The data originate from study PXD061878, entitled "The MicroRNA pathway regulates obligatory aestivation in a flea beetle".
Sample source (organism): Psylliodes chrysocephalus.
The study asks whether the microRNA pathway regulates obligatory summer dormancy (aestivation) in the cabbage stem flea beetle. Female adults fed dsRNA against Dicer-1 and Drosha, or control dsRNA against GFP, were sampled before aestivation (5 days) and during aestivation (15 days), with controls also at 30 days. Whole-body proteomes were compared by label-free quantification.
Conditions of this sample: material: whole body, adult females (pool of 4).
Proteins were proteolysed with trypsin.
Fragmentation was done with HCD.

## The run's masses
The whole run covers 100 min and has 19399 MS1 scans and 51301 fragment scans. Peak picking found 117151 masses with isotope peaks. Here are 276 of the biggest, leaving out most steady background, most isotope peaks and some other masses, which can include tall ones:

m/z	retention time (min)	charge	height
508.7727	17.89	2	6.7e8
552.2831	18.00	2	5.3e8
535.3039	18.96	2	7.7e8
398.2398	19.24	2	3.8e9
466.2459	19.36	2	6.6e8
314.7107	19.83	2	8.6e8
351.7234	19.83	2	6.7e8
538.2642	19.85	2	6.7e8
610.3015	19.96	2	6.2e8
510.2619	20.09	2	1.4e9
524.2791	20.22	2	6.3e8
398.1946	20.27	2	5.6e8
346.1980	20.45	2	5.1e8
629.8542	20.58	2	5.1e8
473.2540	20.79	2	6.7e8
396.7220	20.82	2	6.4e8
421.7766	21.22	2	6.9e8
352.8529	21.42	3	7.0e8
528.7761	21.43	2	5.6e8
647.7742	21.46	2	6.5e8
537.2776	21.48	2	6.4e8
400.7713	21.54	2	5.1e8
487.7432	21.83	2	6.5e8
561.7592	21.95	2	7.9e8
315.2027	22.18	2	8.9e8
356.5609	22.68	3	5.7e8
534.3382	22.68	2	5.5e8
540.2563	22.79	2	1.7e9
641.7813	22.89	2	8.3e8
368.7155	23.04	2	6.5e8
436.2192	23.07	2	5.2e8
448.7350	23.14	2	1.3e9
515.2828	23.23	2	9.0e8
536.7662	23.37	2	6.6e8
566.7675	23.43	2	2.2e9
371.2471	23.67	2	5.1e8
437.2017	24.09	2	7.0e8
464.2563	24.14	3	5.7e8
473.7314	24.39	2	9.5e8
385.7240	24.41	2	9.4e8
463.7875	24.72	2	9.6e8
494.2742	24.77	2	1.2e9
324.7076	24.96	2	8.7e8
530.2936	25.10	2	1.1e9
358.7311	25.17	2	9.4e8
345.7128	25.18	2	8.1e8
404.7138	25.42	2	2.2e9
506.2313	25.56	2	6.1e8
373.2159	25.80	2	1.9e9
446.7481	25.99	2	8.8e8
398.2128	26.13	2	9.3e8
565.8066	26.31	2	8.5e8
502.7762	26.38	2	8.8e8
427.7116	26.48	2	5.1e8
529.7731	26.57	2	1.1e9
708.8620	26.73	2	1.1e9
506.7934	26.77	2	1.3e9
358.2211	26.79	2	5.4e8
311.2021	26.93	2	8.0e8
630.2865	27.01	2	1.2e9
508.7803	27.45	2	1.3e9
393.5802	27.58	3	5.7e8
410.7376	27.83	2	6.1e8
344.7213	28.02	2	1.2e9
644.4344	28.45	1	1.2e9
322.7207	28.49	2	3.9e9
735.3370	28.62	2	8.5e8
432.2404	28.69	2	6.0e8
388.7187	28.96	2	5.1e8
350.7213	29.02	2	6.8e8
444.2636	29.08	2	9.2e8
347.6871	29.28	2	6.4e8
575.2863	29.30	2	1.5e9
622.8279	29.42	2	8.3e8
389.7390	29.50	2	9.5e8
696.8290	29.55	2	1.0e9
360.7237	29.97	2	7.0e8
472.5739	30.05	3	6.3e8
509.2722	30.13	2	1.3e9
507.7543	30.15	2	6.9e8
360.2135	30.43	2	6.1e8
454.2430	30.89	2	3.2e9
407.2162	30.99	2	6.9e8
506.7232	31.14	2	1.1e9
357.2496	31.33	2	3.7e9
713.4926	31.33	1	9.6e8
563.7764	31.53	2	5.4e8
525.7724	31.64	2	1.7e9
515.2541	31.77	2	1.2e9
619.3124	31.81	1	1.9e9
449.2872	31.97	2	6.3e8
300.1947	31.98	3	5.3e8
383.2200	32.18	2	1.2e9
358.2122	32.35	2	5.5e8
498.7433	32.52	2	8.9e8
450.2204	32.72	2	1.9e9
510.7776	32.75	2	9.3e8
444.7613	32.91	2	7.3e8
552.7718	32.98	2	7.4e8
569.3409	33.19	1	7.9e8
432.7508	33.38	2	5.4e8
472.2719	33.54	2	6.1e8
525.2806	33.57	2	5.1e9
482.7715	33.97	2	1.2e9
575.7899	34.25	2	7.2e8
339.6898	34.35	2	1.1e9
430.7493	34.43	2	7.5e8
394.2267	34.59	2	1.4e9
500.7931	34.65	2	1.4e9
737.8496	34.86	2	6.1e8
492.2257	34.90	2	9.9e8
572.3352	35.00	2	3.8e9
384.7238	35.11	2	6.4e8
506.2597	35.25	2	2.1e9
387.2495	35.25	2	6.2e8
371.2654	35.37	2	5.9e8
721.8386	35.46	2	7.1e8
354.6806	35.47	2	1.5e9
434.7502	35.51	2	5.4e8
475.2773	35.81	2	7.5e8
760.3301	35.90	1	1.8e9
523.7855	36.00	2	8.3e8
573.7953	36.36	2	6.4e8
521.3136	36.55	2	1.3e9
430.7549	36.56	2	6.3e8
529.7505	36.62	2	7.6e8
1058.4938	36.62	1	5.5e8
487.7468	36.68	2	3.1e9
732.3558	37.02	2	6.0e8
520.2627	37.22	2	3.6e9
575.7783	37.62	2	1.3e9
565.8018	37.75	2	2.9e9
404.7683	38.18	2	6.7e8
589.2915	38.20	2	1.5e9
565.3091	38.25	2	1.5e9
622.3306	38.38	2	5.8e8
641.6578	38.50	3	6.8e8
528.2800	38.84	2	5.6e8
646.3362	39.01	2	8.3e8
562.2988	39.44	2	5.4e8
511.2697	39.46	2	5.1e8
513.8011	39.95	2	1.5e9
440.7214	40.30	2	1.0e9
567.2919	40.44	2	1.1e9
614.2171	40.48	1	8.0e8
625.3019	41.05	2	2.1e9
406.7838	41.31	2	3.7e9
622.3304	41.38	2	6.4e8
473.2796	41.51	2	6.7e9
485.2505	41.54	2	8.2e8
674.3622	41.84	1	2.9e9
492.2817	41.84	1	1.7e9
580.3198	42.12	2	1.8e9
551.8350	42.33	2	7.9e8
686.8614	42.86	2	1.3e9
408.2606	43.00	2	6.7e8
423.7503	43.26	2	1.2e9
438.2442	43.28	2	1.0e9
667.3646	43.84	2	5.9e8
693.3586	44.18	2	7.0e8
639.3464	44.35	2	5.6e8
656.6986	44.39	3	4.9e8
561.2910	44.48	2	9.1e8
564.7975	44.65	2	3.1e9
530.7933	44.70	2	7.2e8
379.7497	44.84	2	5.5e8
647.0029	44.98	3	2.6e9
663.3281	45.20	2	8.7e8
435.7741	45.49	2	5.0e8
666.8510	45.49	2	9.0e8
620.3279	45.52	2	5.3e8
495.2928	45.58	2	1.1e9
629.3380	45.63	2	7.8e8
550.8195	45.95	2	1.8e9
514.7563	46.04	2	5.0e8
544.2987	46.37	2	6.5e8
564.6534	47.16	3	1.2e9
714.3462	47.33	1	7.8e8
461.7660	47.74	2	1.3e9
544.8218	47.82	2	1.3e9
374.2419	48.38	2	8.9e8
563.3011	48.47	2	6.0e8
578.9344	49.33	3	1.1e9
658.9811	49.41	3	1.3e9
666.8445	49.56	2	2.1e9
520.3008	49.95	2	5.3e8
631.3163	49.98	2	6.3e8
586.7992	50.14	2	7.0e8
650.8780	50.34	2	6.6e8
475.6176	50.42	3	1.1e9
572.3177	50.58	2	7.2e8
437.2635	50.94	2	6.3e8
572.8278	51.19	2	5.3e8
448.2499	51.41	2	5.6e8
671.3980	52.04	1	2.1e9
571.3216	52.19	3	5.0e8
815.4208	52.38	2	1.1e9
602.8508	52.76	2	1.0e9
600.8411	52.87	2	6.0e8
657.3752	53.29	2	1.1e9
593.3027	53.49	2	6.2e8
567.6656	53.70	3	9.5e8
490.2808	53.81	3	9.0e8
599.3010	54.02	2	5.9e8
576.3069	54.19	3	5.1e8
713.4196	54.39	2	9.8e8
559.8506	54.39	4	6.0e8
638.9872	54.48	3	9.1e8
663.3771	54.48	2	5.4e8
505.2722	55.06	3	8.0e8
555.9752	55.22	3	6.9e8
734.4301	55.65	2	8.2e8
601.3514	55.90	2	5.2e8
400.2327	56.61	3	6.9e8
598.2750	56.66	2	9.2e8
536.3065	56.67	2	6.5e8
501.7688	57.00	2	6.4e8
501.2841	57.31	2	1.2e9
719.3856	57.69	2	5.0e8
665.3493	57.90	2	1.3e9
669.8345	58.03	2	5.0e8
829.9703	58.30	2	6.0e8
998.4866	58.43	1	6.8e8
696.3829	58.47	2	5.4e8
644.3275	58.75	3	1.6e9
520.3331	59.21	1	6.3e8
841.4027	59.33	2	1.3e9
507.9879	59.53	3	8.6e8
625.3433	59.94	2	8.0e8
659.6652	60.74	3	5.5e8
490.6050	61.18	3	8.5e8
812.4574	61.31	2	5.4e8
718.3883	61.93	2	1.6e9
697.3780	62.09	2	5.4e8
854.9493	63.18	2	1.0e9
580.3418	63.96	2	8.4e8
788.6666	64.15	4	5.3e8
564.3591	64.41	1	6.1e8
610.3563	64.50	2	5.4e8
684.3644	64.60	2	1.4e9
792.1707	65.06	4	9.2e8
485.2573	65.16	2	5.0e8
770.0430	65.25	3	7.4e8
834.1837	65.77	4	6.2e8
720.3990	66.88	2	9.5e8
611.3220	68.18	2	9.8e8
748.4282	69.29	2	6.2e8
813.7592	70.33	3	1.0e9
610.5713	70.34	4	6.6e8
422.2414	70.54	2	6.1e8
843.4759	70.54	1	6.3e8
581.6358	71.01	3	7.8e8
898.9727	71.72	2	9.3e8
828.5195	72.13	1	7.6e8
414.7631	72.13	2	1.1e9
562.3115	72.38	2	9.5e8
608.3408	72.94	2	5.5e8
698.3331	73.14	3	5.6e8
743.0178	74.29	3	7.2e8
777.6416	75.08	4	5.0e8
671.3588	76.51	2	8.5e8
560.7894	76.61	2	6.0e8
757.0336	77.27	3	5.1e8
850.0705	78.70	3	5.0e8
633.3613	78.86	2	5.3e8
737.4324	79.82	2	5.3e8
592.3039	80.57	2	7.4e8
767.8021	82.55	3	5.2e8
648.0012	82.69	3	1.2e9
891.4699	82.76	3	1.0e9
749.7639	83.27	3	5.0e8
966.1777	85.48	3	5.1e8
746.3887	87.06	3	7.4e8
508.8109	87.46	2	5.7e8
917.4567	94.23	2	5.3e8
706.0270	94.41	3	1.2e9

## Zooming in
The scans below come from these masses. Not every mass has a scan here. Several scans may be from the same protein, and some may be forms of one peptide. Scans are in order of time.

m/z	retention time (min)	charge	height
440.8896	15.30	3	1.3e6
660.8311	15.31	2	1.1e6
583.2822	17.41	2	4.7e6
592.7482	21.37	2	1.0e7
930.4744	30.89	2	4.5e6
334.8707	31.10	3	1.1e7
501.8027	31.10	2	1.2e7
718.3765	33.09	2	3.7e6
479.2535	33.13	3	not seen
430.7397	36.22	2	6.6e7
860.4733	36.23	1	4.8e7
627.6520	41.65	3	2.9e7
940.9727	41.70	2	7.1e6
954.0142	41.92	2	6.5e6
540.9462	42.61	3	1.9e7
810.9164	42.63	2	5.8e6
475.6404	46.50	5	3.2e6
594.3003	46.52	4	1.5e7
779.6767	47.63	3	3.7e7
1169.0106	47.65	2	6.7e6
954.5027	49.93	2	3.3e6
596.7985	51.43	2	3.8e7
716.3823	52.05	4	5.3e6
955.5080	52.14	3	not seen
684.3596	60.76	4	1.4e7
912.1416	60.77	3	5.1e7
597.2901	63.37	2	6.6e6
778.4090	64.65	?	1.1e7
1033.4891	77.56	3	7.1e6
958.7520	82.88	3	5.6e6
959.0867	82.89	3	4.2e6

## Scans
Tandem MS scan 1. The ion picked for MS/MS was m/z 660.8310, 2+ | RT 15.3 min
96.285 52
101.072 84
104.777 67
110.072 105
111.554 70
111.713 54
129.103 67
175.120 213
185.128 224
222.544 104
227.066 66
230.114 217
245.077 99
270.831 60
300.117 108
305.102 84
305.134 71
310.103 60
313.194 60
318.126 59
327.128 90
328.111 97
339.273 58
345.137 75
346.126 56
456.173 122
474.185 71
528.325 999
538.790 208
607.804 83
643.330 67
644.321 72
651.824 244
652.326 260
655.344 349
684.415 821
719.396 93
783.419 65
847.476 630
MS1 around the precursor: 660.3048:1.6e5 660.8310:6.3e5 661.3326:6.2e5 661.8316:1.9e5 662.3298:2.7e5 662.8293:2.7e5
First choice: EDTQYGVPQKR (95%)
Explained peaks: 175.120 = y1; 528.325 = y4; 684.415 = y6; 847.476 = y7; 538.790 = y9++; 245.077 = b2; 346.126 = b3; 474.185 = b4; 227.066 = b2-H2O; 328.111 = b3-H2O; 456.173 = b4-H2O; 318.126 = a3; 651.824 = precursor-H2O++; 652.326 = precursor-NH3++; 230.114 = int(TQ); 101.072 = imm. Q

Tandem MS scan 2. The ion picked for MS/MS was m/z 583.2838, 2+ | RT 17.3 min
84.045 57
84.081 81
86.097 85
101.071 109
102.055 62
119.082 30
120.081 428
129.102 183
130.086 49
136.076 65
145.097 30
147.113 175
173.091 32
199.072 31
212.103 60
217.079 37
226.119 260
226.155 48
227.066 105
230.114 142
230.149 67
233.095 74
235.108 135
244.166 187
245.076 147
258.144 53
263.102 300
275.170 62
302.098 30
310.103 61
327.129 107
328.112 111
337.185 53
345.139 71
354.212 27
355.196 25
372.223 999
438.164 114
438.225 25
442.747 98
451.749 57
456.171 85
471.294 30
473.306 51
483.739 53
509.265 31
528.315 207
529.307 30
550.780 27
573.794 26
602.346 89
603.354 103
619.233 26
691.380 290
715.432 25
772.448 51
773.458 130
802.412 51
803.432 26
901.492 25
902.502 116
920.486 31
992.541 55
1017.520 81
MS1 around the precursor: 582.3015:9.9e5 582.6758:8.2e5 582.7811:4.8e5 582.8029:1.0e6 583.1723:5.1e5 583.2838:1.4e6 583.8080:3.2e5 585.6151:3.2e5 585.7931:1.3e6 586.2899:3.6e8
First choice: EDTQYGVPQK picked at isotope +1 (99%)
Explained peaks: 147.113 = y1; 275.170 = y2; 372.223 = y3; 471.294 = y4; 528.315 = y5; 691.380 = y6; 920.486 = y8; 245.076 = b2; 129.102 = y1-H2O; 130.086 = y1-NH3; 258.144 = y2-NH3; 354.212 = y3-H2O; 355.196 = y3-NH3; 802.412 = y7-NH3; 227.066 = b2-H2O; 328.112 = b3-H2O; 456.171 = b4-H2O; 619.233 = b5-H2O; 102.055 = a1; 217.079 = a2; 212.103 = int(TQ-H2O); 226.119 = int(PQ); 230.114 = int(TQ); 327.129 = int(DTQ-H2O); 345.139 = int(DTQ); 84.045 = imm. E-H2O; 84.081 = imm. K-NH3; 101.071 = imm. Q; 136.076 = imm. Y

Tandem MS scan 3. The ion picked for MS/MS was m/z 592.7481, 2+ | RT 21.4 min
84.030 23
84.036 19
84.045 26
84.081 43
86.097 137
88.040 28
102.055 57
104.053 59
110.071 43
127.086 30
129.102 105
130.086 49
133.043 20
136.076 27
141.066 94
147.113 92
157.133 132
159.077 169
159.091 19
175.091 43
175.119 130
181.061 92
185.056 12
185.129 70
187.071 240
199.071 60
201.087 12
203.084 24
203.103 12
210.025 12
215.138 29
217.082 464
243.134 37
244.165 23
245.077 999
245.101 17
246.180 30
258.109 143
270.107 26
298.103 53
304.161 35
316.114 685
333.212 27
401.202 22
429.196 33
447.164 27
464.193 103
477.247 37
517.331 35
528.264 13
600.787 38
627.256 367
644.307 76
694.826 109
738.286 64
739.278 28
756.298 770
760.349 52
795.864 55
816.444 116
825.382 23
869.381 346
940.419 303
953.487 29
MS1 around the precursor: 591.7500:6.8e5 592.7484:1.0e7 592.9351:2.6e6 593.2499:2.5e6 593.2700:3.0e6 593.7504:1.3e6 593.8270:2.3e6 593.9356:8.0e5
First choice: DEAIEYC[+57.0215]ER (99%)
Explained peaks: 175.119 = y1; 304.161 = y2; 464.193 = y3; 627.256 = y4; 756.298 = y5; 869.381 = y6; 940.419 = y7; 245.077 = b2; 316.114 = b3; 429.196 = b4; 447.164 = y3-NH3; 738.286 = y5-H2O; 739.278 = y5-NH3; 298.103 = b3-H2O; 88.040 = a1; 217.082 = a2; 401.202 = a4; 157.133 = int(AI-CO); 185.129 = int(AI); 201.087 = int(EA); 215.138 = int(IE-CO); 243.134 = int(IE); 84.045 = imm. E-H2O; 86.097 = imm. L/I; 102.055 = imm. E; 133.043 = imm. C(cam); 136.076 = imm. Y
Probable co-eluting peptide: GEAMTSSC[+57.0215]HPSDALSVK/3 at m/z 592.94, with 147.113 = y1; 187.071 = b2; 246.180 = y2; 258.109 = b3; 333.212 = y3; 517.331 = y5; 816.444 = y8

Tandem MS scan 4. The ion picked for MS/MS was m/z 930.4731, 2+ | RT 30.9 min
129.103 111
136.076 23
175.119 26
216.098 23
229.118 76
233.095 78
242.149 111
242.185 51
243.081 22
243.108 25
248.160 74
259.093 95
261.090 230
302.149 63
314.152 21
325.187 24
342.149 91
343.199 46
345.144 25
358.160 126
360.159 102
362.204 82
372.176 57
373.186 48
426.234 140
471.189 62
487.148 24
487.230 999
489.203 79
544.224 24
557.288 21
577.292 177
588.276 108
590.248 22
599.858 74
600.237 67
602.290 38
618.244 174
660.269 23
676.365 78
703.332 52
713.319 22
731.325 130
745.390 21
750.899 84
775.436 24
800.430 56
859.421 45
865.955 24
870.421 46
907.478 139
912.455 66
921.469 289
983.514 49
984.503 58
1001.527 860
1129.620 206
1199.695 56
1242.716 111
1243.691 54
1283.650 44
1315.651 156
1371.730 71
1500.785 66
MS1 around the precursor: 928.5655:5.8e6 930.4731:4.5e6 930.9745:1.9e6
First choice: EMVEELKPEVVSQNTK (99%)
Explained peaks: 248.160 = y2; 362.204 = y3; 577.292 = y5; 676.365 = y6; 775.436 = y7; 1001.527 = y9; 1129.620 = y10; 1242.716 = y11; 1371.730 = y12; 1500.785 = y13; 750.899 = y13++; 800.430 = y14++; 865.955 = y15++; 261.090 = b2; 360.159 = b3; 489.203 = b4; 618.244 = b5; 731.325 = b6; 859.421 = b7; 1283.650 = b11; 129.103 = y1-H2O; 983.514 = y9-H2O; 984.503 = y9-NH3; 243.081 = b2-H2O; 342.149 = b3-H2O; 471.189 = b4-H2O; 600.237 = b5-H2O; 713.319 = b6-H2O; 233.095 = a2; 590.248 = a5; 703.332 = a6; 921.469 = precursor-H2O++; 216.098 = int(SQ); 229.118 = int(VE); 242.185 = int(LK); 243.108 = int(QN); 259.093 = int(EE); 358.160 = int(VEE); 372.176 = int(EEL)

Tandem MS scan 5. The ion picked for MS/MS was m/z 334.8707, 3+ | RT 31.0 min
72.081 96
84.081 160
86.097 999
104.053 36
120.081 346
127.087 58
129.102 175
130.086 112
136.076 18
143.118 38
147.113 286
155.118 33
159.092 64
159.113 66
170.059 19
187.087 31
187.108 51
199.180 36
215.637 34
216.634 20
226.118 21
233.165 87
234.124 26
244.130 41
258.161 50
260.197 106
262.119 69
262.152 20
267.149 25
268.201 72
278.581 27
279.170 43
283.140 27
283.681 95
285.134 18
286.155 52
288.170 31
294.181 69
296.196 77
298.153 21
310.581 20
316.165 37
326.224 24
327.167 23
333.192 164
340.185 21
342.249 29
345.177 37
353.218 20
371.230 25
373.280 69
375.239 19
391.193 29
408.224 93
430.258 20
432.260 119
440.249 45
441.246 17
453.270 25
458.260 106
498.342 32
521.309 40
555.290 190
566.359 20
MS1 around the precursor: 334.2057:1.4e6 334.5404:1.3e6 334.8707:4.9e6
First choice: DKTLIVWK (99%)
Explained peaks: 147.113 = y1; 333.192 = y2; 432.260 = y3; 216.634 = y3++; 244.130 = b2; 345.177 = b3; 458.260 = b4; 129.102 = y1-H2O; 130.086 = y1-NH3; 316.165 = y2-NH3; 226.118 = b2-H2O; 327.167 = b3-H2O; 440.249 = b4-H2O; 258.161 = int(VW-CO); 286.155 = int(VW); 72.081 = imm. V; 84.081 = imm. K-NH3; 86.097 = imm. L/I; 159.092 = imm. W

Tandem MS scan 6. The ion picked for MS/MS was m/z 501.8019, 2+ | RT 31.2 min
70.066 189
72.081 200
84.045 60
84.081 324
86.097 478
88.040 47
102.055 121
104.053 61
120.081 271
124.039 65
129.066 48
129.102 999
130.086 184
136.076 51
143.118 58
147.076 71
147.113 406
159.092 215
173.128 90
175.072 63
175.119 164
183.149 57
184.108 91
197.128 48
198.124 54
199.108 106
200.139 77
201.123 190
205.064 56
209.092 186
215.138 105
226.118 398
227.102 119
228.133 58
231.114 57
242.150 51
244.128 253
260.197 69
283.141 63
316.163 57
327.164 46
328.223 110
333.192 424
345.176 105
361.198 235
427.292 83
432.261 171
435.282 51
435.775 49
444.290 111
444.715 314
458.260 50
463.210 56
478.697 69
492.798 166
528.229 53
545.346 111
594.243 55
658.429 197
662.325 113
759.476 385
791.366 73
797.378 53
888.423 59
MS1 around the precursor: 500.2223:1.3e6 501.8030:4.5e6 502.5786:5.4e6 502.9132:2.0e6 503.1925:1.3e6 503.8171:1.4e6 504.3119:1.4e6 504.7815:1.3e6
The same neutral mass as scan 5, at another charge and at about the same time. The peaks in common include scan 5's b2, b3, b4, y1, y2 and y3.
First choice: DKTLIVWK (99%)
Explained peaks: 147.113 = y1; 333.192 = y2; 432.261 = y3; 545.346 = y4; 658.429 = y5; 759.476 = y6; 444.290 = y7++; 244.128 = b2; 345.176 = b3; 458.260 = b4; 129.102 = y1-H2O; 130.086 = y1-NH3; 316.163 = y2-NH3; 435.282 = y7-H2O++; 435.775 = y7-NH3++; 226.118 = b2-H2O; 227.102 = b2-NH3; 327.164 = b3-H2O; 88.040 = a1; 492.798 = precursor-H2O++; 197.128 = int(TL-H2O); 215.138 = int(TL); 328.223 = int(TLI); 427.292 = int(TLIV); 72.081 = imm. V; 84.081 = imm. K-NH3; 86.097 = imm. L/I; 159.092 = imm. W

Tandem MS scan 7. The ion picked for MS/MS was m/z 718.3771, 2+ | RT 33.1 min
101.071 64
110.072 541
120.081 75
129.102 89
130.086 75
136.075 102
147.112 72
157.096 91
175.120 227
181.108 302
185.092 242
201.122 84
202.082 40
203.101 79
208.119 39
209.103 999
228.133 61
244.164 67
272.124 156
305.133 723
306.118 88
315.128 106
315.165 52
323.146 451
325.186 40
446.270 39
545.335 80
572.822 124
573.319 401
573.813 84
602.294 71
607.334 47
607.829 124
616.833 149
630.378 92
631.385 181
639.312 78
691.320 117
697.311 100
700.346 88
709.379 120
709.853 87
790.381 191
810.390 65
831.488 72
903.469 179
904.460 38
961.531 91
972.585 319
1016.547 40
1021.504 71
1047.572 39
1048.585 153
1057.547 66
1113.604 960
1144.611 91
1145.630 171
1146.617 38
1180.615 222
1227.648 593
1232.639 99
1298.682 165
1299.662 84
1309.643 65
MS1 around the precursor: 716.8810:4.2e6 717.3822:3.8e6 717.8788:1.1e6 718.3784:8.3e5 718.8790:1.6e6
First choice: HANPIIVSAGWDR (99%)
Explained peaks: 175.120 = y1; 691.320 = y6; 790.381 = y7; 903.469 = y8; 1016.547 = y9; 1113.604 = y10; 1227.648 = y11; 1298.682 = y12; 209.103 = b2; 323.146 = b3; 1146.617 = b11; 573.813 = b11++; 305.133 = b3-H2O; 306.118 = b3-NH3; 181.108 = a2; 709.379 = precursor-H2O++; 709.853 = precursor-NH3++; 315.165 = int(VSAG); 325.186 = int(NPI); 110.072 = imm. H

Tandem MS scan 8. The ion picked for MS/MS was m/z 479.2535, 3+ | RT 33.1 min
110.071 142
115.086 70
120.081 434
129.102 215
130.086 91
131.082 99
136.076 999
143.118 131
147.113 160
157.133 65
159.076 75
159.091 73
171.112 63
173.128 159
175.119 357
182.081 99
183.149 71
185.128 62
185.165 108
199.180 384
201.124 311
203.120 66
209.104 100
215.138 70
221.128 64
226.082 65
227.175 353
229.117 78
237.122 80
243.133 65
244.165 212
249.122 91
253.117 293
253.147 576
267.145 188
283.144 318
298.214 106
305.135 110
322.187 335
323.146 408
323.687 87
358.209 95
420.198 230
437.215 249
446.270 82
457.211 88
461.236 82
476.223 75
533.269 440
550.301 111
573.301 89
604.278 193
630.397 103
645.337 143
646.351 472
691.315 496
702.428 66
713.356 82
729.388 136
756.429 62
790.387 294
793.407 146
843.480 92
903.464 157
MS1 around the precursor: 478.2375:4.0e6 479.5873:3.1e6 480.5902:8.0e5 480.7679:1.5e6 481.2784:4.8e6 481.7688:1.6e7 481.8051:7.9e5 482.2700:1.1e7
The same neutral mass as scan 7, at another charge and at about the same time. Shared peaks include scan 7's b2, b3, y1, y6, y7 and y8.
First choice: HANPIIVSAGWDR (99%)
Explained peaks: 175.119 = y1; 476.223 = y3; 604.278 = y5; 691.315 = y6; 790.387 = y7; 903.464 = y8; 209.104 = b2; 323.146 = b3; 420.198 = b4; 267.145 = b5++; 323.687 = b6++; 305.135 = b3-H2O; 110.071 = imm. H; 159.091 = imm. W

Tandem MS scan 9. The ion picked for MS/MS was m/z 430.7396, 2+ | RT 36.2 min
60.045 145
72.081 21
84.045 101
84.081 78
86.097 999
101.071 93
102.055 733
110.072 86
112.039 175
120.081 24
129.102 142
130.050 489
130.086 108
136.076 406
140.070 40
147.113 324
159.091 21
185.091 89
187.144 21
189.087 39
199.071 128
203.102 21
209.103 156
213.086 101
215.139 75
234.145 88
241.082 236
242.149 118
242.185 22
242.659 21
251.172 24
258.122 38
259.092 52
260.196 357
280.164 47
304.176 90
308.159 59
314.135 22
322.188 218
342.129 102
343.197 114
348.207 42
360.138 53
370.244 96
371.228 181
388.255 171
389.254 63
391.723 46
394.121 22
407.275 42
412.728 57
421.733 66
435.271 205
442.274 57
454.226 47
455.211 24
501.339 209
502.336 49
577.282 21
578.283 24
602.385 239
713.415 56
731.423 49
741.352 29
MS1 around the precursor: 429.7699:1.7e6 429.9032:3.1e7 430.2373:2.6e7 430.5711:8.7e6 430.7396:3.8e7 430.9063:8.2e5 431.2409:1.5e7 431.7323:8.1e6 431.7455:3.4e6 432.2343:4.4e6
First choice: [+42.0106]-SETLQLK (99%)
Explained peaks: 147.113 = y1; 260.196 = y2; 388.255 = y3; 501.339 = y4; 251.172 = y4++; 602.385 = y5; 731.423 = y6; 130.050 = b1; 259.092 = b2; 360.138 = b3; 129.102 = y1-H2O; 130.086 = y1-NH3; 242.185 = y2-H2O; 370.244 = y3-H2O; 371.228 = y3-NH3; 242.659 = y4-NH3++; 713.415 = y6-H2O; 241.082 = b2-H2O; 342.129 = b3-H2O; 455.211 = b4-H2O; 102.055 = a1; 421.733 = precursor-H2O++; 187.144 = int(TL-CO); 215.139 = int(TL); 242.149 = int(LQ); 343.197 = int(TLQ); 60.045 = imm. S; 84.045 = imm. E-H2O; 84.081 = imm. K-NH3; 86.097 = imm. L/I; 101.071 = imm. Q

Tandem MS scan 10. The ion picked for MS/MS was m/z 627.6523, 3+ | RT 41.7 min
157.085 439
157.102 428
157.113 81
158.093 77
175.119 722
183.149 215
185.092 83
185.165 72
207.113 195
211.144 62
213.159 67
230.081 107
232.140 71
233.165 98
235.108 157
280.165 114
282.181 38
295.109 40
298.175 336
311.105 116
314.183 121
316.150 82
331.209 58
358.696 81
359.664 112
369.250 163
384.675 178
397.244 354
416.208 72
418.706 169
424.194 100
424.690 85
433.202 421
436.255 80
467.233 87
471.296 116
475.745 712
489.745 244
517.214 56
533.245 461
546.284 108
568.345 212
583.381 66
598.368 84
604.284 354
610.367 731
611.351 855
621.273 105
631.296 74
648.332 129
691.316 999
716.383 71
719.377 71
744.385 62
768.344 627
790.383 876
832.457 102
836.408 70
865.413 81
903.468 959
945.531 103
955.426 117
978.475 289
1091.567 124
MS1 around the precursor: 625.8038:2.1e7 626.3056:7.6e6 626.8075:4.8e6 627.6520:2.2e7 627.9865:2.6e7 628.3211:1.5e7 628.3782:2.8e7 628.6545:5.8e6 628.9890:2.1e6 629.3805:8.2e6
Compared with scan 7, this peptide measures about 445.20 Da heavier. Recurring here: that scan's y1, y6, y7 and y8. Moved by the same mass: scan 7's b3 to 768.344 (b7 here).
First choice: FSPNHANPIIVSAGWDR (99%)
Explained peaks: 175.119 = y1; 533.245 = y4; 604.284 = y5; 691.316 = y6; 790.383 = y7; 903.468 = y8; 235.108 = b2; 768.344 = b7; 384.675 = b7++; 433.202 = b8++; 978.475 = b9; 489.745 = b9++; 1091.567 = b10; 546.284 = b10++; 158.093 = y1-NH3; 424.194 = b8-H2O++; 424.690 = b8-NH3++; 207.113 = a2; 183.149 = int(PI-CO); 185.092 = int(SP); 185.165 = int(IV-CO); 211.144 = int(PI); 213.159 = int(IV); 631.296 = int(PNHANP)

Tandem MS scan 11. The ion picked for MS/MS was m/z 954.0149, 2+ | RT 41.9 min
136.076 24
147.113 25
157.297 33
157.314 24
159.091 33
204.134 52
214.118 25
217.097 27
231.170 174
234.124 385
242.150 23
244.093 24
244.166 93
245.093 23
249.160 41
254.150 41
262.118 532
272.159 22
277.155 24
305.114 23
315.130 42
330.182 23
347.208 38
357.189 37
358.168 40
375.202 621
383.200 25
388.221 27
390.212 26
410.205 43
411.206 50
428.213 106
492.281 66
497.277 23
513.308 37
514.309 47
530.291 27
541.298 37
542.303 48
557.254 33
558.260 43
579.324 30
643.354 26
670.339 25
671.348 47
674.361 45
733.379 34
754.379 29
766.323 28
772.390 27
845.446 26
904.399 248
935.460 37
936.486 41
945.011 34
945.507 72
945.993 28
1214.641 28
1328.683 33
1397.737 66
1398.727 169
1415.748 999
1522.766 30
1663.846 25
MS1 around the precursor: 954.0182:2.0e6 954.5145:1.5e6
First choice: GTLLGHNGWVTQIATNPK (90%)
Explained peaks: 147.113 = y1; 244.166 = y2; 530.291 = y5; 1214.641 = y11; 1328.683 = y12; 733.379 = y13++; 1522.766 = y14; 272.159 = b3; 579.324 = b6; 1663.846 = b16; 254.150 = b3-H2O; 945.011 = precursor-H2O++; 945.507 = precursor-NH3++; 159.091 = imm. W

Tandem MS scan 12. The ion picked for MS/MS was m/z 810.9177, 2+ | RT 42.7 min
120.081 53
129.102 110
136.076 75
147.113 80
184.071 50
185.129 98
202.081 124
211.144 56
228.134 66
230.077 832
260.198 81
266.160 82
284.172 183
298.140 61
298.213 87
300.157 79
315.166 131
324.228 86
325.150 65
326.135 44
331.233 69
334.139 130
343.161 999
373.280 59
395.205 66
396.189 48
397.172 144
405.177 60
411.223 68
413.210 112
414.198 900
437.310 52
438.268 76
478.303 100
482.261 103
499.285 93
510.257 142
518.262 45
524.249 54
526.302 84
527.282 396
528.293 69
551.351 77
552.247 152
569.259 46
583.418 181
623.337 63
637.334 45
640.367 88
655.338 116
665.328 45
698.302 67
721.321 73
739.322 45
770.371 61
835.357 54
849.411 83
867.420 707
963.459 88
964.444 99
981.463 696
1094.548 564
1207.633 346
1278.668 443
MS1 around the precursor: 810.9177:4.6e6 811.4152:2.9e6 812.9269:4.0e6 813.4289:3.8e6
First choice: NDIALLNPDEIEHK (99%)
Explained peaks: 147.113 = y1; 284.172 = y2; 413.210 = y3; 526.302 = y4; 655.338 = y5; 770.371 = y6; 867.420 = y7; 981.463 = y8; 1094.548 = y9; 1207.633 = y10; 1278.668 = y11; 230.077 = b2; 343.161 = b3; 414.198 = b4; 527.282 = b5; 640.367 = b6; 129.102 = y1-H2O; 266.160 = y2-H2O; 395.205 = y3-H2O; 637.334 = y5-H2O; 849.411 = y7-H2O; 963.459 = y8-H2O; 964.444 = y8-NH3; 325.150 = b3-H2O; 326.135 = b3-NH3; 396.189 = b4-H2O; 397.172 = b4-NH3; 510.257 = b5-NH3; 623.337 = b6-NH3; 202.081 = a2; 315.166 = a3; 499.285 = a5; 185.129 = int(IA); 228.134 = int(LN); 298.213 = int(IAL); 300.157 = int(DIA); 438.268 = int(LLNP)

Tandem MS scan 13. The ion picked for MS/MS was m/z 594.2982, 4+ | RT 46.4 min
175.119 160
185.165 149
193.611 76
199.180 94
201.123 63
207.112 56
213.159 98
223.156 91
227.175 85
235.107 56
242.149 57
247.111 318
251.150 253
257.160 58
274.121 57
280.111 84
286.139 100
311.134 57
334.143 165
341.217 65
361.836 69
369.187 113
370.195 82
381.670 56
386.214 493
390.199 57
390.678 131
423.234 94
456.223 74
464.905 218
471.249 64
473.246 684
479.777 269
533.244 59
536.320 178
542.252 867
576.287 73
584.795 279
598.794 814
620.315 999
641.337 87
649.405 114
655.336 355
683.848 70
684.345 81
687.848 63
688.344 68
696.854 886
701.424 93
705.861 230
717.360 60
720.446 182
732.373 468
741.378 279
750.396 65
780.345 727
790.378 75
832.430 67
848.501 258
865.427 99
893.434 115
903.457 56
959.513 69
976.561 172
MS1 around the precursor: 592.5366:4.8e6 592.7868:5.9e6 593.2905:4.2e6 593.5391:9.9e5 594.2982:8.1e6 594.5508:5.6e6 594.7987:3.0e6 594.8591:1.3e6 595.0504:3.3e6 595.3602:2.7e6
First choice: HLHTLDHNDIITALC[+57.0215]FSPNR (99%)
Explained peaks: 175.119 = y1; 386.214 = y3; 193.611 = y3++; 473.246 = y4; 620.315 = y5; 780.345 = y6; 390.678 = y6++; 893.434 = y7; 251.150 = b2; 542.252 = b9++; 361.836 = b9+++; 598.794 = b10++; 655.336 = b11++; 705.861 = b12++; 741.378 = b13++; 369.187 = y3-NH3; 456.223 = y4-NH3; 381.670 = y6-H2O++; 370.195 = b3-H2O; 471.249 = b4-H2O; 533.244 = b9-H2O++; 696.854 = b12-H2O++; 732.373 = b13-H2O++; 223.156 = a2; 199.180 = int(II-CO); 207.112 = int(FS-CO); 227.175 = int(II); 235.107 = int(FS); 274.121 = int(LC[+57.0215])
Probable co-eluting peptide: VLQQAIITFR/2 at m/z 594.86, with 213.159 = b2; 341.217 = b3; 423.234 = y3; 536.320 = y4; 649.405 = y5; 848.501 = y7; 976.561 = y8

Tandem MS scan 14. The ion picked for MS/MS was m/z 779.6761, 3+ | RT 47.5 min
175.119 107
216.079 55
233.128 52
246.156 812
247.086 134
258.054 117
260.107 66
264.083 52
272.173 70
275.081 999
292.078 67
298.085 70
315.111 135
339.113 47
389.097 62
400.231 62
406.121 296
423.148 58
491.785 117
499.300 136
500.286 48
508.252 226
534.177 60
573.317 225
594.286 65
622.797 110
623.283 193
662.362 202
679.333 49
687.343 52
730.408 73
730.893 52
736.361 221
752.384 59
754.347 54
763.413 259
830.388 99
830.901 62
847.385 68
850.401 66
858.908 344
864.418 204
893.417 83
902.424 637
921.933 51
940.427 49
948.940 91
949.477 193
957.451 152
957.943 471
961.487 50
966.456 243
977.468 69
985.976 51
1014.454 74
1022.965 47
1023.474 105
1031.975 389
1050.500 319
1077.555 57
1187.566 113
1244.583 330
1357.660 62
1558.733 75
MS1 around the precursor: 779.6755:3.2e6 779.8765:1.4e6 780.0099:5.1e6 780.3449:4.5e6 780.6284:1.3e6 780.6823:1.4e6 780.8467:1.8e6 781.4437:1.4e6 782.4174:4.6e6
First choice: NC[+57.0215]MQSGTSNIGHWQIDFDAR (99%)
Explained peaks: 175.119 = y1; 246.156 = y2; 508.252 = y4; 623.283 = y5; 736.361 = y6; 864.418 = y7; 1050.500 = y8; 1187.566 = y9; 594.286 = y9++; 1244.583 = y10; 622.797 = y10++; 1357.660 = y11; 679.333 = y11++; 1558.733 = y13; 830.388 = y14++; 858.908 = y15++; 902.424 = y16++; 966.456 = y17++; 1031.975 = y18++; 275.081 = b2; 406.121 = b3; 534.177 = b4; 847.385 = y7-NH3; 850.401 = y15-NH3++; 893.417 = y16-H2O++; 957.451 = y17-H2O++; 957.943 = y17-NH3++; 1022.965 = y18-H2O++; 1023.474 = y18-NH3++; 258.054 = b2-NH3; 389.097 = b3-NH3; 247.086 = a2; 260.107 = int(MQ); 264.083 = int(C[+57.0215]M-CO); 292.078 = int(C[+57.0215]M)

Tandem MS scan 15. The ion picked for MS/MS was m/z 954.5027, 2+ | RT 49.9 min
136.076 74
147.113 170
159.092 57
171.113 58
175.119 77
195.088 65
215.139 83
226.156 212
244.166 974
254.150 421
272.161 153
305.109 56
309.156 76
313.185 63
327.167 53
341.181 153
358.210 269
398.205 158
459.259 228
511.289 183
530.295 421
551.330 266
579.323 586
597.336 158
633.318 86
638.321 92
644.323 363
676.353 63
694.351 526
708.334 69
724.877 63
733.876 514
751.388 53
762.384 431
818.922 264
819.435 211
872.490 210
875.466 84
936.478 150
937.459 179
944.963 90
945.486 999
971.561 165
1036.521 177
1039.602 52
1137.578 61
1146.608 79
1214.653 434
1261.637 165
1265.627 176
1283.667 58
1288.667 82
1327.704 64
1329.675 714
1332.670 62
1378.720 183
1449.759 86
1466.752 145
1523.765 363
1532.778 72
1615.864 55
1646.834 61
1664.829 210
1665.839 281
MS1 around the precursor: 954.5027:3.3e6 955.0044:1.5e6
Relative to scan 11, this peptide measures about 0.98 Da heavier. Shared peaks include that scan's b3, b6, y1, y2, y5 and y11. Shifted by that mass, divided by the ion's charge: scan 11's b16 to 1664.829, y12 to 1329.675, y13++ to 733.876, y14 to 1523.765.
First choice: GTLLGHN[+0.9840]GWVTQIATNPK (99%)
Explained peaks: 147.113 = y1; 244.166 = y2; 358.210 = y3; 459.259 = y4; 530.295 = y5; 872.490 = y8; 971.561 = y9; 1214.653 = y11; 1329.675 = y12; 1466.752 = y13; 733.876 = y13++; 1523.765 = y14; 762.384 = y14++; 818.922 = y15++; 875.466 = y16++; 272.161 = b3; 579.323 = b6; 694.351 = b7; 751.388 = b8; 937.459 = b9; 1036.521 = b10; 1137.578 = b11; 1265.627 = b12; 633.318 = b12++; 1378.720 = b13; 1449.759 = b14; 1664.829 = b16; 226.156 = y2-H2O; 341.181 = y3-NH3; 724.877 = y13-H2O++; 254.150 = b3-H2O; 676.353 = b7-H2O; 1532.778 = b15-H2O; 1646.834 = b16-H2O; 551.330 = a6; 945.486 = precursor-H2O++; 171.113 = int(LG); 195.088 = int(GH); 215.139 = int(TL); 313.185 = int(QIA); 159.092 = imm. W; 1665.839 = b16 iso1

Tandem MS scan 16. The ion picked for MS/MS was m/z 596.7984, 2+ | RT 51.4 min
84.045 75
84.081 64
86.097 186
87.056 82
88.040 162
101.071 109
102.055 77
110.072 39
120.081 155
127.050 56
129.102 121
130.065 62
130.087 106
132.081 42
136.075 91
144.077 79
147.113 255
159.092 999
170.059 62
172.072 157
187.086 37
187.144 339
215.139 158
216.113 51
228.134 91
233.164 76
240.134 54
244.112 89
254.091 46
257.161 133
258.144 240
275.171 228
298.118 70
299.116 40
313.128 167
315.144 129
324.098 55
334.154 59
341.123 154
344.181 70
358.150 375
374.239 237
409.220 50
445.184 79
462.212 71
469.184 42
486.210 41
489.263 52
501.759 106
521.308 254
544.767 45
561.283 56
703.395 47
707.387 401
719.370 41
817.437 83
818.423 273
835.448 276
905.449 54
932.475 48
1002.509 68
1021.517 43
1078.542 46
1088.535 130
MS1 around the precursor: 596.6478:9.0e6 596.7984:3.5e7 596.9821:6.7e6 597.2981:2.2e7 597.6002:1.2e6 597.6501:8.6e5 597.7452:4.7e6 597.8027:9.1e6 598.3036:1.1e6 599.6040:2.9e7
First choice: NGWQWFVQK (99%)
Explained peaks: 147.113 = y1; 275.171 = y2; 374.239 = y3; 521.308 = y4; 707.387 = y5; 835.448 = y6; 1021.517 = y7; 1078.542 = y8; 172.072 = b2; 358.150 = b3; 486.210 = b4; 129.102 = y1-H2O; 130.087 = y1-NH3; 257.161 = y2-H2O; 258.144 = y2-NH3; 818.423 = y6-NH3; 341.123 = b3-NH3; 469.184 = b4-NH3; 87.056 = a1; 144.077 = a2; 228.134 = int(VQ); 315.144 = int(WQ); 334.154 = int(WF); 462.212 = int(QWF); 561.283 = int(QWFV); 84.045 = imm. Q-NH3; 84.081 = imm. K-NH3; 101.071 = imm. Q; 120.081 = imm. F; 159.092 = imm. W

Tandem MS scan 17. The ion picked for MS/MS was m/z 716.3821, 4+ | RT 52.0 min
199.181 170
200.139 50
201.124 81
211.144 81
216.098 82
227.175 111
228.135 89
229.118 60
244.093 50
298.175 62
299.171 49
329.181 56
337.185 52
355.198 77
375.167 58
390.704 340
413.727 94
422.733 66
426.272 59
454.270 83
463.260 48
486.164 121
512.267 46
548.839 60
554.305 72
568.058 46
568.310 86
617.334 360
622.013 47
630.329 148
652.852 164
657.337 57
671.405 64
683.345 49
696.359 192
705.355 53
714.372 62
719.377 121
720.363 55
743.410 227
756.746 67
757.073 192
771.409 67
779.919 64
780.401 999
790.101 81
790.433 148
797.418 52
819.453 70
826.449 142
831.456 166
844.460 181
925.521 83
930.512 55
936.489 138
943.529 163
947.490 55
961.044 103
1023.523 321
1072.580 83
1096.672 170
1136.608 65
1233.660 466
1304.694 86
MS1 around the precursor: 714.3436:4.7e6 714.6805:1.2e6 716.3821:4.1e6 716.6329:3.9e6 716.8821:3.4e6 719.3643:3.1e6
First choice: KMQELITVEGTTNLAPISGVPEEHIR (99%)
Explained peaks: 554.305 = y4; 683.345 = y5; 780.401 = y6; 390.704 = y6++; 936.489 = y8; 1023.523 = y9; 512.267 = y9++; 1136.608 = y10; 1233.660 = y11; 617.334 = y11++; 1304.694 = y12; 652.852 = y12++; 630.329 = b5; 743.410 = b6; 844.460 = b7; 422.733 = b7++; 943.529 = b8; 1072.580 = b9; 779.919 = b14++; 826.449 = b7-H2O; 413.727 = b7-H2O++; 925.521 = b8-H2O; 463.260 = b8-H2O++; 657.337 = b12-H2O++; 199.181 = int(LI-CO); 200.139 = int(NL-CO); 201.124 = int(TV); 211.144 = int(PI); 216.098 = int(TN); 227.175 = int(LI); 228.135 = int(NL); 229.118 = int(VE); 298.175 = int(PIS); 299.171 = int(NLA); 329.181 = int(TNL); 355.198 = int(PISG); 454.270 = int(PISGV)

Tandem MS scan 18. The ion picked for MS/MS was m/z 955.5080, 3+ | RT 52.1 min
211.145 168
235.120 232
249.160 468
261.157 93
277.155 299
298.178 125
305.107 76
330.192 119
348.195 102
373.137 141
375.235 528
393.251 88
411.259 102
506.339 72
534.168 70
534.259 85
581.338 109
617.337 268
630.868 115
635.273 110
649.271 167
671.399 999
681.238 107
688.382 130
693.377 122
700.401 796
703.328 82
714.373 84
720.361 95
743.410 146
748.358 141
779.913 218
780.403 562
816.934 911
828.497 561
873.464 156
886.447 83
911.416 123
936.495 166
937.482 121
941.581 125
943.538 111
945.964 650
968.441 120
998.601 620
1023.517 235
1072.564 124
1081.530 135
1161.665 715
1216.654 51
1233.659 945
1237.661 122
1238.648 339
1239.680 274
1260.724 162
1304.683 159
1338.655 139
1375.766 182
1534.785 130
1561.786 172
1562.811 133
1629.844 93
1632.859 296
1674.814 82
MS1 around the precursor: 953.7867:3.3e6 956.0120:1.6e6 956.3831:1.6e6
First choice: KMQELITVEGTTNLAPISGVPEEHIR picked at isotope +2 (90%)
Explained peaks: 780.403 = y6; 936.495 = y8; 1023.517 = y9; 1233.659 = y11; 617.337 = y11++; 1304.683 = y12; 1632.859 = y15; 816.934 = y15++; 743.410 = b6; 943.538 = b8; 1072.564 = b9; 779.913 = b14++; 1629.844 = b15; 1216.654 = y11-NH3; 700.401 = y13-H2O++; 714.373 = b13-H2O++; 298.178 = int(PIS)

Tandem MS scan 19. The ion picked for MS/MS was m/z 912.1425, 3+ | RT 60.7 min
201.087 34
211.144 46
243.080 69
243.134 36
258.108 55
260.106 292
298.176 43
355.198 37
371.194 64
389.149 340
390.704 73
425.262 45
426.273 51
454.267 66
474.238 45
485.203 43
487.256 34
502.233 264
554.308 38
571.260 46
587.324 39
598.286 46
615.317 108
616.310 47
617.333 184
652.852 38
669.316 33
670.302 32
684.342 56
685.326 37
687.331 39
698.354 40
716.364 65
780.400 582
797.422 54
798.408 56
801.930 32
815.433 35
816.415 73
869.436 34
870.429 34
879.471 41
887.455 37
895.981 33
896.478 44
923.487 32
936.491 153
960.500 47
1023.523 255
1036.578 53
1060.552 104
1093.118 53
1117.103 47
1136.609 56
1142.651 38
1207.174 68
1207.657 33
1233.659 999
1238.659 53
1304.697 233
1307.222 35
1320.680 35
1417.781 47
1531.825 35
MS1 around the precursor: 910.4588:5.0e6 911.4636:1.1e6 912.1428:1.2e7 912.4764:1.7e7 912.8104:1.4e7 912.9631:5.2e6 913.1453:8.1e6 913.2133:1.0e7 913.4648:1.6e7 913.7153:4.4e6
Relative to scan 17, the neutral mass is about 128.09 Da lighter. Shared peaks include that scan's y6++, y8, y9, y10, y11, y11++, y12 and y12++. Moved by the same mass: scan 17's b5 to 502.233 (b4 here), b6 to 615.317 (b5 here), b7 to 716.364 (b6 here), b8 to 815.433 (b7 here).
First choice: MQELITVEGTTNLAPISGVPEEHIR (99%)
Explained peaks: 425.262 = y3; 554.308 = y4; 780.400 = y6; 390.704 = y6++; 879.471 = y7; 936.491 = y8; 1023.523 = y9; 1136.609 = y10; 1233.659 = y11; 617.333 = y11++; 1304.697 = y12; 652.852 = y12++; 1417.781 = y13; 1531.825 = y14; 895.981 = y17++; 960.500 = y18++; 1060.552 = y20++; 1117.103 = y21++; 260.106 = b2; 389.149 = b3; 502.233 = b4; 615.317 = b5; 716.364 = b6; 815.433 = b7; 887.455 = y17-NH3++; 243.080 = b2-NH3; 485.203 = b4-NH3; 598.286 = b5-NH3; 698.354 = b6-H2O; 797.422 = b7-H2O; 798.408 = b7-NH3; 474.238 = a4; 587.324 = a5; 211.144 = int(PI); 243.134 = int(EL); 258.108 = int(QE); 298.176 = int(PIS); 355.198 = int(PISG); 371.194 = int(QEL); 454.267 = int(PISGV); 896.478 = y17++ iso1

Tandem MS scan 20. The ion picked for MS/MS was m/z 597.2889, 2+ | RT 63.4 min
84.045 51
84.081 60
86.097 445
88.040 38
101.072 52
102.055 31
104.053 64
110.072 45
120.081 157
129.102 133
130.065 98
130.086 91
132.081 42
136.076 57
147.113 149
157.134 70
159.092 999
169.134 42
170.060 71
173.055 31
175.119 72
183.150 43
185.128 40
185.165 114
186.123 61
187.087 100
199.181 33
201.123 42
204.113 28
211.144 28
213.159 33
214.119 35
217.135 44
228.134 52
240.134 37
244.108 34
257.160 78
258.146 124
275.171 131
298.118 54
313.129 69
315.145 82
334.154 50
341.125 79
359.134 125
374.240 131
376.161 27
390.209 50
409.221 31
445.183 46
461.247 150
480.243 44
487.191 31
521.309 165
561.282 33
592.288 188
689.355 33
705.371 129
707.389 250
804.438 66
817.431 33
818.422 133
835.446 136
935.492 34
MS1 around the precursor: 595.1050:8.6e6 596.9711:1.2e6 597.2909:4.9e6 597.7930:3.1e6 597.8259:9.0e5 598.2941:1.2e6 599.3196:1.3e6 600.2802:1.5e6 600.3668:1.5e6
Relative to scan 16, this peptide measures about 0.98 Da heavier. Recurring here: scan 16's y1, y2, y3, y4, y5 and y6. Shifted by that mass: that scan's b2 to 173.055, b3 to 359.134, b4 to 487.191.
First choice: N[+0.9840]GWQWFVQK (99%)
Explained peaks: 147.113 = y1; 275.171 = y2; 374.240 = y3; 521.309 = y4; 707.389 = y5; 835.446 = y6; 173.055 = b2; 359.134 = b3; 487.191 = b4; 129.102 = y1-H2O; 130.086 = y1-NH3; 257.160 = y2-H2O; 258.146 = y2-NH3; 818.422 = y6-NH3; 341.125 = b3-H2O; 88.040 = a1; 228.134 = int(VQ); 244.108 = int(GW); 315.145 = int(WQ); 334.154 = int(WF); 561.282 = int(QWFV); 84.045 = imm. Q-NH3; 84.081 = imm. K-NH3; 101.072 = imm. Q; 120.081 = imm. F; 159.092 = imm. W

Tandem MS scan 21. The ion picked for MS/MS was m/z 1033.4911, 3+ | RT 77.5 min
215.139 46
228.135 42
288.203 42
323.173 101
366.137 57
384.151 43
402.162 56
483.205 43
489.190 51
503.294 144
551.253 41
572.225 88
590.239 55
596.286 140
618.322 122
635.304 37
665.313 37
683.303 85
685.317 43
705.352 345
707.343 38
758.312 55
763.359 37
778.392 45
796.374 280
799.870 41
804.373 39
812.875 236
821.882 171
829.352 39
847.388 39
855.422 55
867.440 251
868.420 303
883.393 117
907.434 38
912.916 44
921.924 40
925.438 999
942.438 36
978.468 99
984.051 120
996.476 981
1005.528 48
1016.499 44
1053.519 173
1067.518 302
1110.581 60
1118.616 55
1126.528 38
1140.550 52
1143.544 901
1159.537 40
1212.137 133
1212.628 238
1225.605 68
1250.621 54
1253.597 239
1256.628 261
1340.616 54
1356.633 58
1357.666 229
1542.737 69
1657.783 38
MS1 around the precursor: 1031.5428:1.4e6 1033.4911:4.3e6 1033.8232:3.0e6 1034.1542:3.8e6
First choice: AEPPQC[+57.0215]LSLAWSTDGQTLFAGYSDNTIR (99%)
Explained peaks: 288.203 = y2; 503.294 = y4; 618.322 = y5; 705.352 = y6; 868.420 = y7; 925.438 = y8; 1143.544 = y10; 1256.628 = y11; 1357.666 = y12; 1657.783 = y15; 883.393 = b8; 996.476 = b9; 1067.518 = b10; 1253.597 = b11; 907.434 = y8-H2O; 978.468 = b9-H2O; 1225.605 = a11; 215.139 = int(TL); 323.173 = int(PPQ); 402.162 = int(TDGQ); 483.205 = int(PPQC[+57.0215]); 596.286 = int(PPQC[+57.0215]L)

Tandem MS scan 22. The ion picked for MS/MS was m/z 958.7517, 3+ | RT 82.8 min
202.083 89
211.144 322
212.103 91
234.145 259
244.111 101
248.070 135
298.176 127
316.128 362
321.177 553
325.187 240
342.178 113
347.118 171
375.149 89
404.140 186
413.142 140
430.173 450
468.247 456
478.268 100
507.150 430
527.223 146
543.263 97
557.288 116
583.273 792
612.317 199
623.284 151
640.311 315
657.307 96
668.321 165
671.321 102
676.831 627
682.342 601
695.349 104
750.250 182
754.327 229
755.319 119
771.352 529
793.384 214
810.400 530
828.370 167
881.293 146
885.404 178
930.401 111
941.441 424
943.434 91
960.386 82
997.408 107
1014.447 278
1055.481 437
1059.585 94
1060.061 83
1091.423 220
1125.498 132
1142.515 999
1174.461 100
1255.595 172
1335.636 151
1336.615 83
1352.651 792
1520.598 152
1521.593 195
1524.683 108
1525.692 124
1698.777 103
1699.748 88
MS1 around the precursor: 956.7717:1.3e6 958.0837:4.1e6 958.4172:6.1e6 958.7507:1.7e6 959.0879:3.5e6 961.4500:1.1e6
First choice: WENPLMGWC[+57.0215]SSGDPLSNMQVDFSSK picked at isotope +2 (99%)
Explained peaks: 234.145 = y2; 321.177 = y3; 468.247 = y4; 583.273 = y5; 682.342 = y6; 810.400 = y7; 941.441 = y8; 1055.481 = y9; 1142.515 = y10; 1255.595 = y11; 1352.651 = y12; 676.831 = y12++; 1524.683 = y14; 1698.777 = y16; 316.128 = b2; 430.173 = b3; 527.223 = b4; 640.311 = b5; 771.352 = b6; 828.370 = b7; 1014.447 = b8; 1520.598 = b13; 793.384 = y7-NH3; 1125.498 = y10-NH3; 1335.636 = y12-NH3; 668.321 = y12-NH3++; 413.142 = b3-NH3; 623.284 = b5-NH3; 754.327 = b6-NH3; 612.317 = a5; 202.083 = int(SN); 211.144 = int(PL); 212.103 = int(NP); 248.070 = int(C[+57.0215]S); 298.176 = int(PLS); 325.187 = int(NPL); 347.118 = int(WC[+57.0215]); 375.149 = int(MGW); 404.140 = int(GWC[+57.0215]); 543.263 = int(PLSNM); 671.321 = int(PLSNMQ); 1521.593 = b13 iso1; 1525.692 = y14 iso1

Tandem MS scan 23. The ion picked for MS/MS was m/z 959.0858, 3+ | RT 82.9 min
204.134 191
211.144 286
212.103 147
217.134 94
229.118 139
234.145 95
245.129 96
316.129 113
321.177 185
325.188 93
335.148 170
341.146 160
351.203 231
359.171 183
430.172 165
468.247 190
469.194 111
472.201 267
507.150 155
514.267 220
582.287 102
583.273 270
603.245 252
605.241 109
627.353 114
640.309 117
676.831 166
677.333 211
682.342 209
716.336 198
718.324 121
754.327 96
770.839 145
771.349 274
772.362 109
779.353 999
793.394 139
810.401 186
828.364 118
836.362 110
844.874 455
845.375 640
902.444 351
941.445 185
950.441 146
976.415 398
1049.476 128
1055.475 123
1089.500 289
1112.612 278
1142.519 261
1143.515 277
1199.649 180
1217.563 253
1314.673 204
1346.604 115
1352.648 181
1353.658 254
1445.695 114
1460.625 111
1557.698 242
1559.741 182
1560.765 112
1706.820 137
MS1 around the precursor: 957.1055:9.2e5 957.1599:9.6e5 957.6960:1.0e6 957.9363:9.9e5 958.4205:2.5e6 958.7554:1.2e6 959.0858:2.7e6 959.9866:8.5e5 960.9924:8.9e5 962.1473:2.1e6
First choice: WENPLMGWC[+57.0215]SSGDPLSNMQVDFSSK picked at isotope +3 (99%)
Explained peaks: 234.145 = y2; 321.177 = y3; 468.247 = y4; 583.273 = y5; 682.342 = y6; 810.401 = y7; 941.445 = y8; 1055.475 = y9; 1142.519 = y10; 1352.648 = y12; 676.831 = y12++; 316.129 = b2; 430.172 = b3; 640.309 = b5; 771.349 = b6; 828.364 = b7; 754.327 = b6-NH3; 325.188 = int(NPL); 341.146 = int(ENP); 677.333 = y12++ iso1; 1143.515 = y10 iso1; 1353.658 = y12 iso1

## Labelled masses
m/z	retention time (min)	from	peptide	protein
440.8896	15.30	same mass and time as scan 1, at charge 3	EDTQYGVPQKR	Small ribosomal subunit protein RACK1 (A0A9P0D1D7)
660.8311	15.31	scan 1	EDTQYGVPQKR	Small ribosomal subunit protein RACK1 (A0A9P0D1D7)
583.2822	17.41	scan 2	EDTQYGVPQK picked at isotope +1	Small ribosomal subunit protein RACK1 (A0A9P0D1D7)
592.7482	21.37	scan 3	DEAIEYC[+57.0215]ER	NADH dehydrogenase [ubiquinone] iron-sulfur protein 4, mitochondrial (A0A9P0D3W8)
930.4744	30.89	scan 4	EMVEELKPEVVSQNTK	Small ribosomal subunit protein RACK1 (A0A9P0D1D7)
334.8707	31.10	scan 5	DKTLIVWK	Small ribosomal subunit protein RACK1 (A0A9P0D1D7)
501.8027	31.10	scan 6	DKTLIVWK	Small ribosomal subunit protein RACK1 (A0A9P0D1D7)
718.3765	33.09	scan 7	HANPIIVSAGWDR	Small ribosomal subunit protein RACK1 (A0A9P0D1D7)
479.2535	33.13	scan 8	HANPIIVSAGWDR	Small ribosomal subunit protein RACK1 (A0A9P0D1D7)
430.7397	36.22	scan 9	[+42.0106]-SETLQLK	Small ribosomal subunit protein RACK1 (A0A9P0D1D7)
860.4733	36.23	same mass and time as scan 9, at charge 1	[+42.0106]-SETLQLK	Small ribosomal subunit protein RACK1 (A0A9P0D1D7)
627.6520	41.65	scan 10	FSPNHANPIIVSAGWDR	Small ribosomal subunit protein RACK1 (A0A9P0D1D7)
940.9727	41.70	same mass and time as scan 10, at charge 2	FSPNHANPIIVSAGWDR	Small ribosomal subunit protein RACK1 (A0A9P0D1D7)
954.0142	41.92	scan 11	GTLLGHNGWVTQIATNPK	Small ribosomal subunit protein RACK1 (A0A9P0D1D7)
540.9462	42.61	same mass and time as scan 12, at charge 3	NDIALLNPDEIEHK	NADH dehydrogenase [ubiquinone] iron-sulfur protein 4, mitochondrial (A0A9P0D3W8)
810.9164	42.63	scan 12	NDIALLNPDEIEHK	NADH dehydrogenase [ubiquinone] iron-sulfur protein 4, mitochondrial (A0A9P0D3W8)
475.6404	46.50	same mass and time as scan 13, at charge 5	HLHTLDHNDIITALC[+57.0215]FSPNR	Small ribosomal subunit protein RACK1 (A0A9P0D1D7)
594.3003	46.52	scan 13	HLHTLDHNDIITALC[+57.0215]FSPNR	Small ribosomal subunit protein RACK1 (A0A9P0D1D7)
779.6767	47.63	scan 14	NC[+57.0215]MQSGTSNIGHWQIDFDAR	NADH dehydrogenase [ubiquinone] iron-sulfur protein 4, mitochondrial (A0A9P0D3W8)
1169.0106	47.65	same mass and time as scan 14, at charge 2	NC[+57.0215]MQSGTSNIGHWQIDFDAR	NADH dehydrogenase [ubiquinone] iron-sulfur protein 4, mitochondrial (A0A9P0D3W8)
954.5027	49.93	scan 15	GTLLGHN[+0.9840]GWVTQIATNPK	Small ribosomal subunit protein RACK1 (A0A9P0D1D7)
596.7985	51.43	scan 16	NGWQWFVQK	NADH dehydrogenase [ubiquinone] iron-sulfur protein 4, mitochondrial (A0A9P0D3W8)
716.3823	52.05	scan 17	KMQELITVEGTTNLAPISGVPEEHIR	NADH dehydrogenase [ubiquinone] iron-sulfur protein 4, mitochondrial (A0A9P0D3W8)
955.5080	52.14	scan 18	KMQELITVEGTTNLAPISGVPEEHIR picked at isotope +2	NADH dehydrogenase [ubiquinone] iron-sulfur protein 4, mitochondrial (A0A9P0D3W8)
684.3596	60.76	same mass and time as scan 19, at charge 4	MQELITVEGTTNLAPISGVPEEHIR	NADH dehydrogenase [ubiquinone] iron-sulfur protein 4, mitochondrial (A0A9P0D3W8)
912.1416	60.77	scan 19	MQELITVEGTTNLAPISGVPEEHIR	NADH dehydrogenase [ubiquinone] iron-sulfur protein 4, mitochondrial (A0A9P0D3W8)
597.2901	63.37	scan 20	N[+0.9840]GWQWFVQK	NADH dehydrogenase [ubiquinone] iron-sulfur protein 4, mitochondrial (A0A9P0D3W8)
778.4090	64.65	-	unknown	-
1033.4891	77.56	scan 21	AEPPQC[+57.0215]LSLAWSTDGQTLFAGYSDNTIR	Small ribosomal subunit protein RACK1 (A0A9P0D1D7)
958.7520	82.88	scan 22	WENPLMGWC[+57.0215]SSGDPLSNMQVDFSSK picked at isotope +2	NADH dehydrogenase [ubiquinone] iron-sulfur protein 4, mitochondrial (A0A9P0D3W8)
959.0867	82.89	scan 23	WENPLMGWC[+57.0215]SSGDPLSNMQVDFSSK picked at isotope +3	NADH dehydrogenase [ubiquinone] iron-sulfur protein 4, mitochondrial (A0A9P0D3W8)

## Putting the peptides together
- Scans 1, 2, 4, 5, 6, 7, 8, 9, 10, 11, 13, 15 and 21: 10 peptides of Small ribosomal subunit protein RACK1 (PSYICH_LOCUS9786, A0A9P0D1D7). These scans cover residues 2-26, 37-44, 48-58, 156-172, 226-245 and 265-308 of its 317 residues.
- Scans 3, 12, 14, 16, 17, 18, 19, 20, 22 and 23: 7 peptides of NADH dehydrogenase [ubiquinone] iron-sulfur protein 4, mitochondrial (PSYICH_LOCUS11124, A0A9P0D3W8). These scans cover residues 39-52, 54-79, 91-110 and 113-155 of its 182 residues.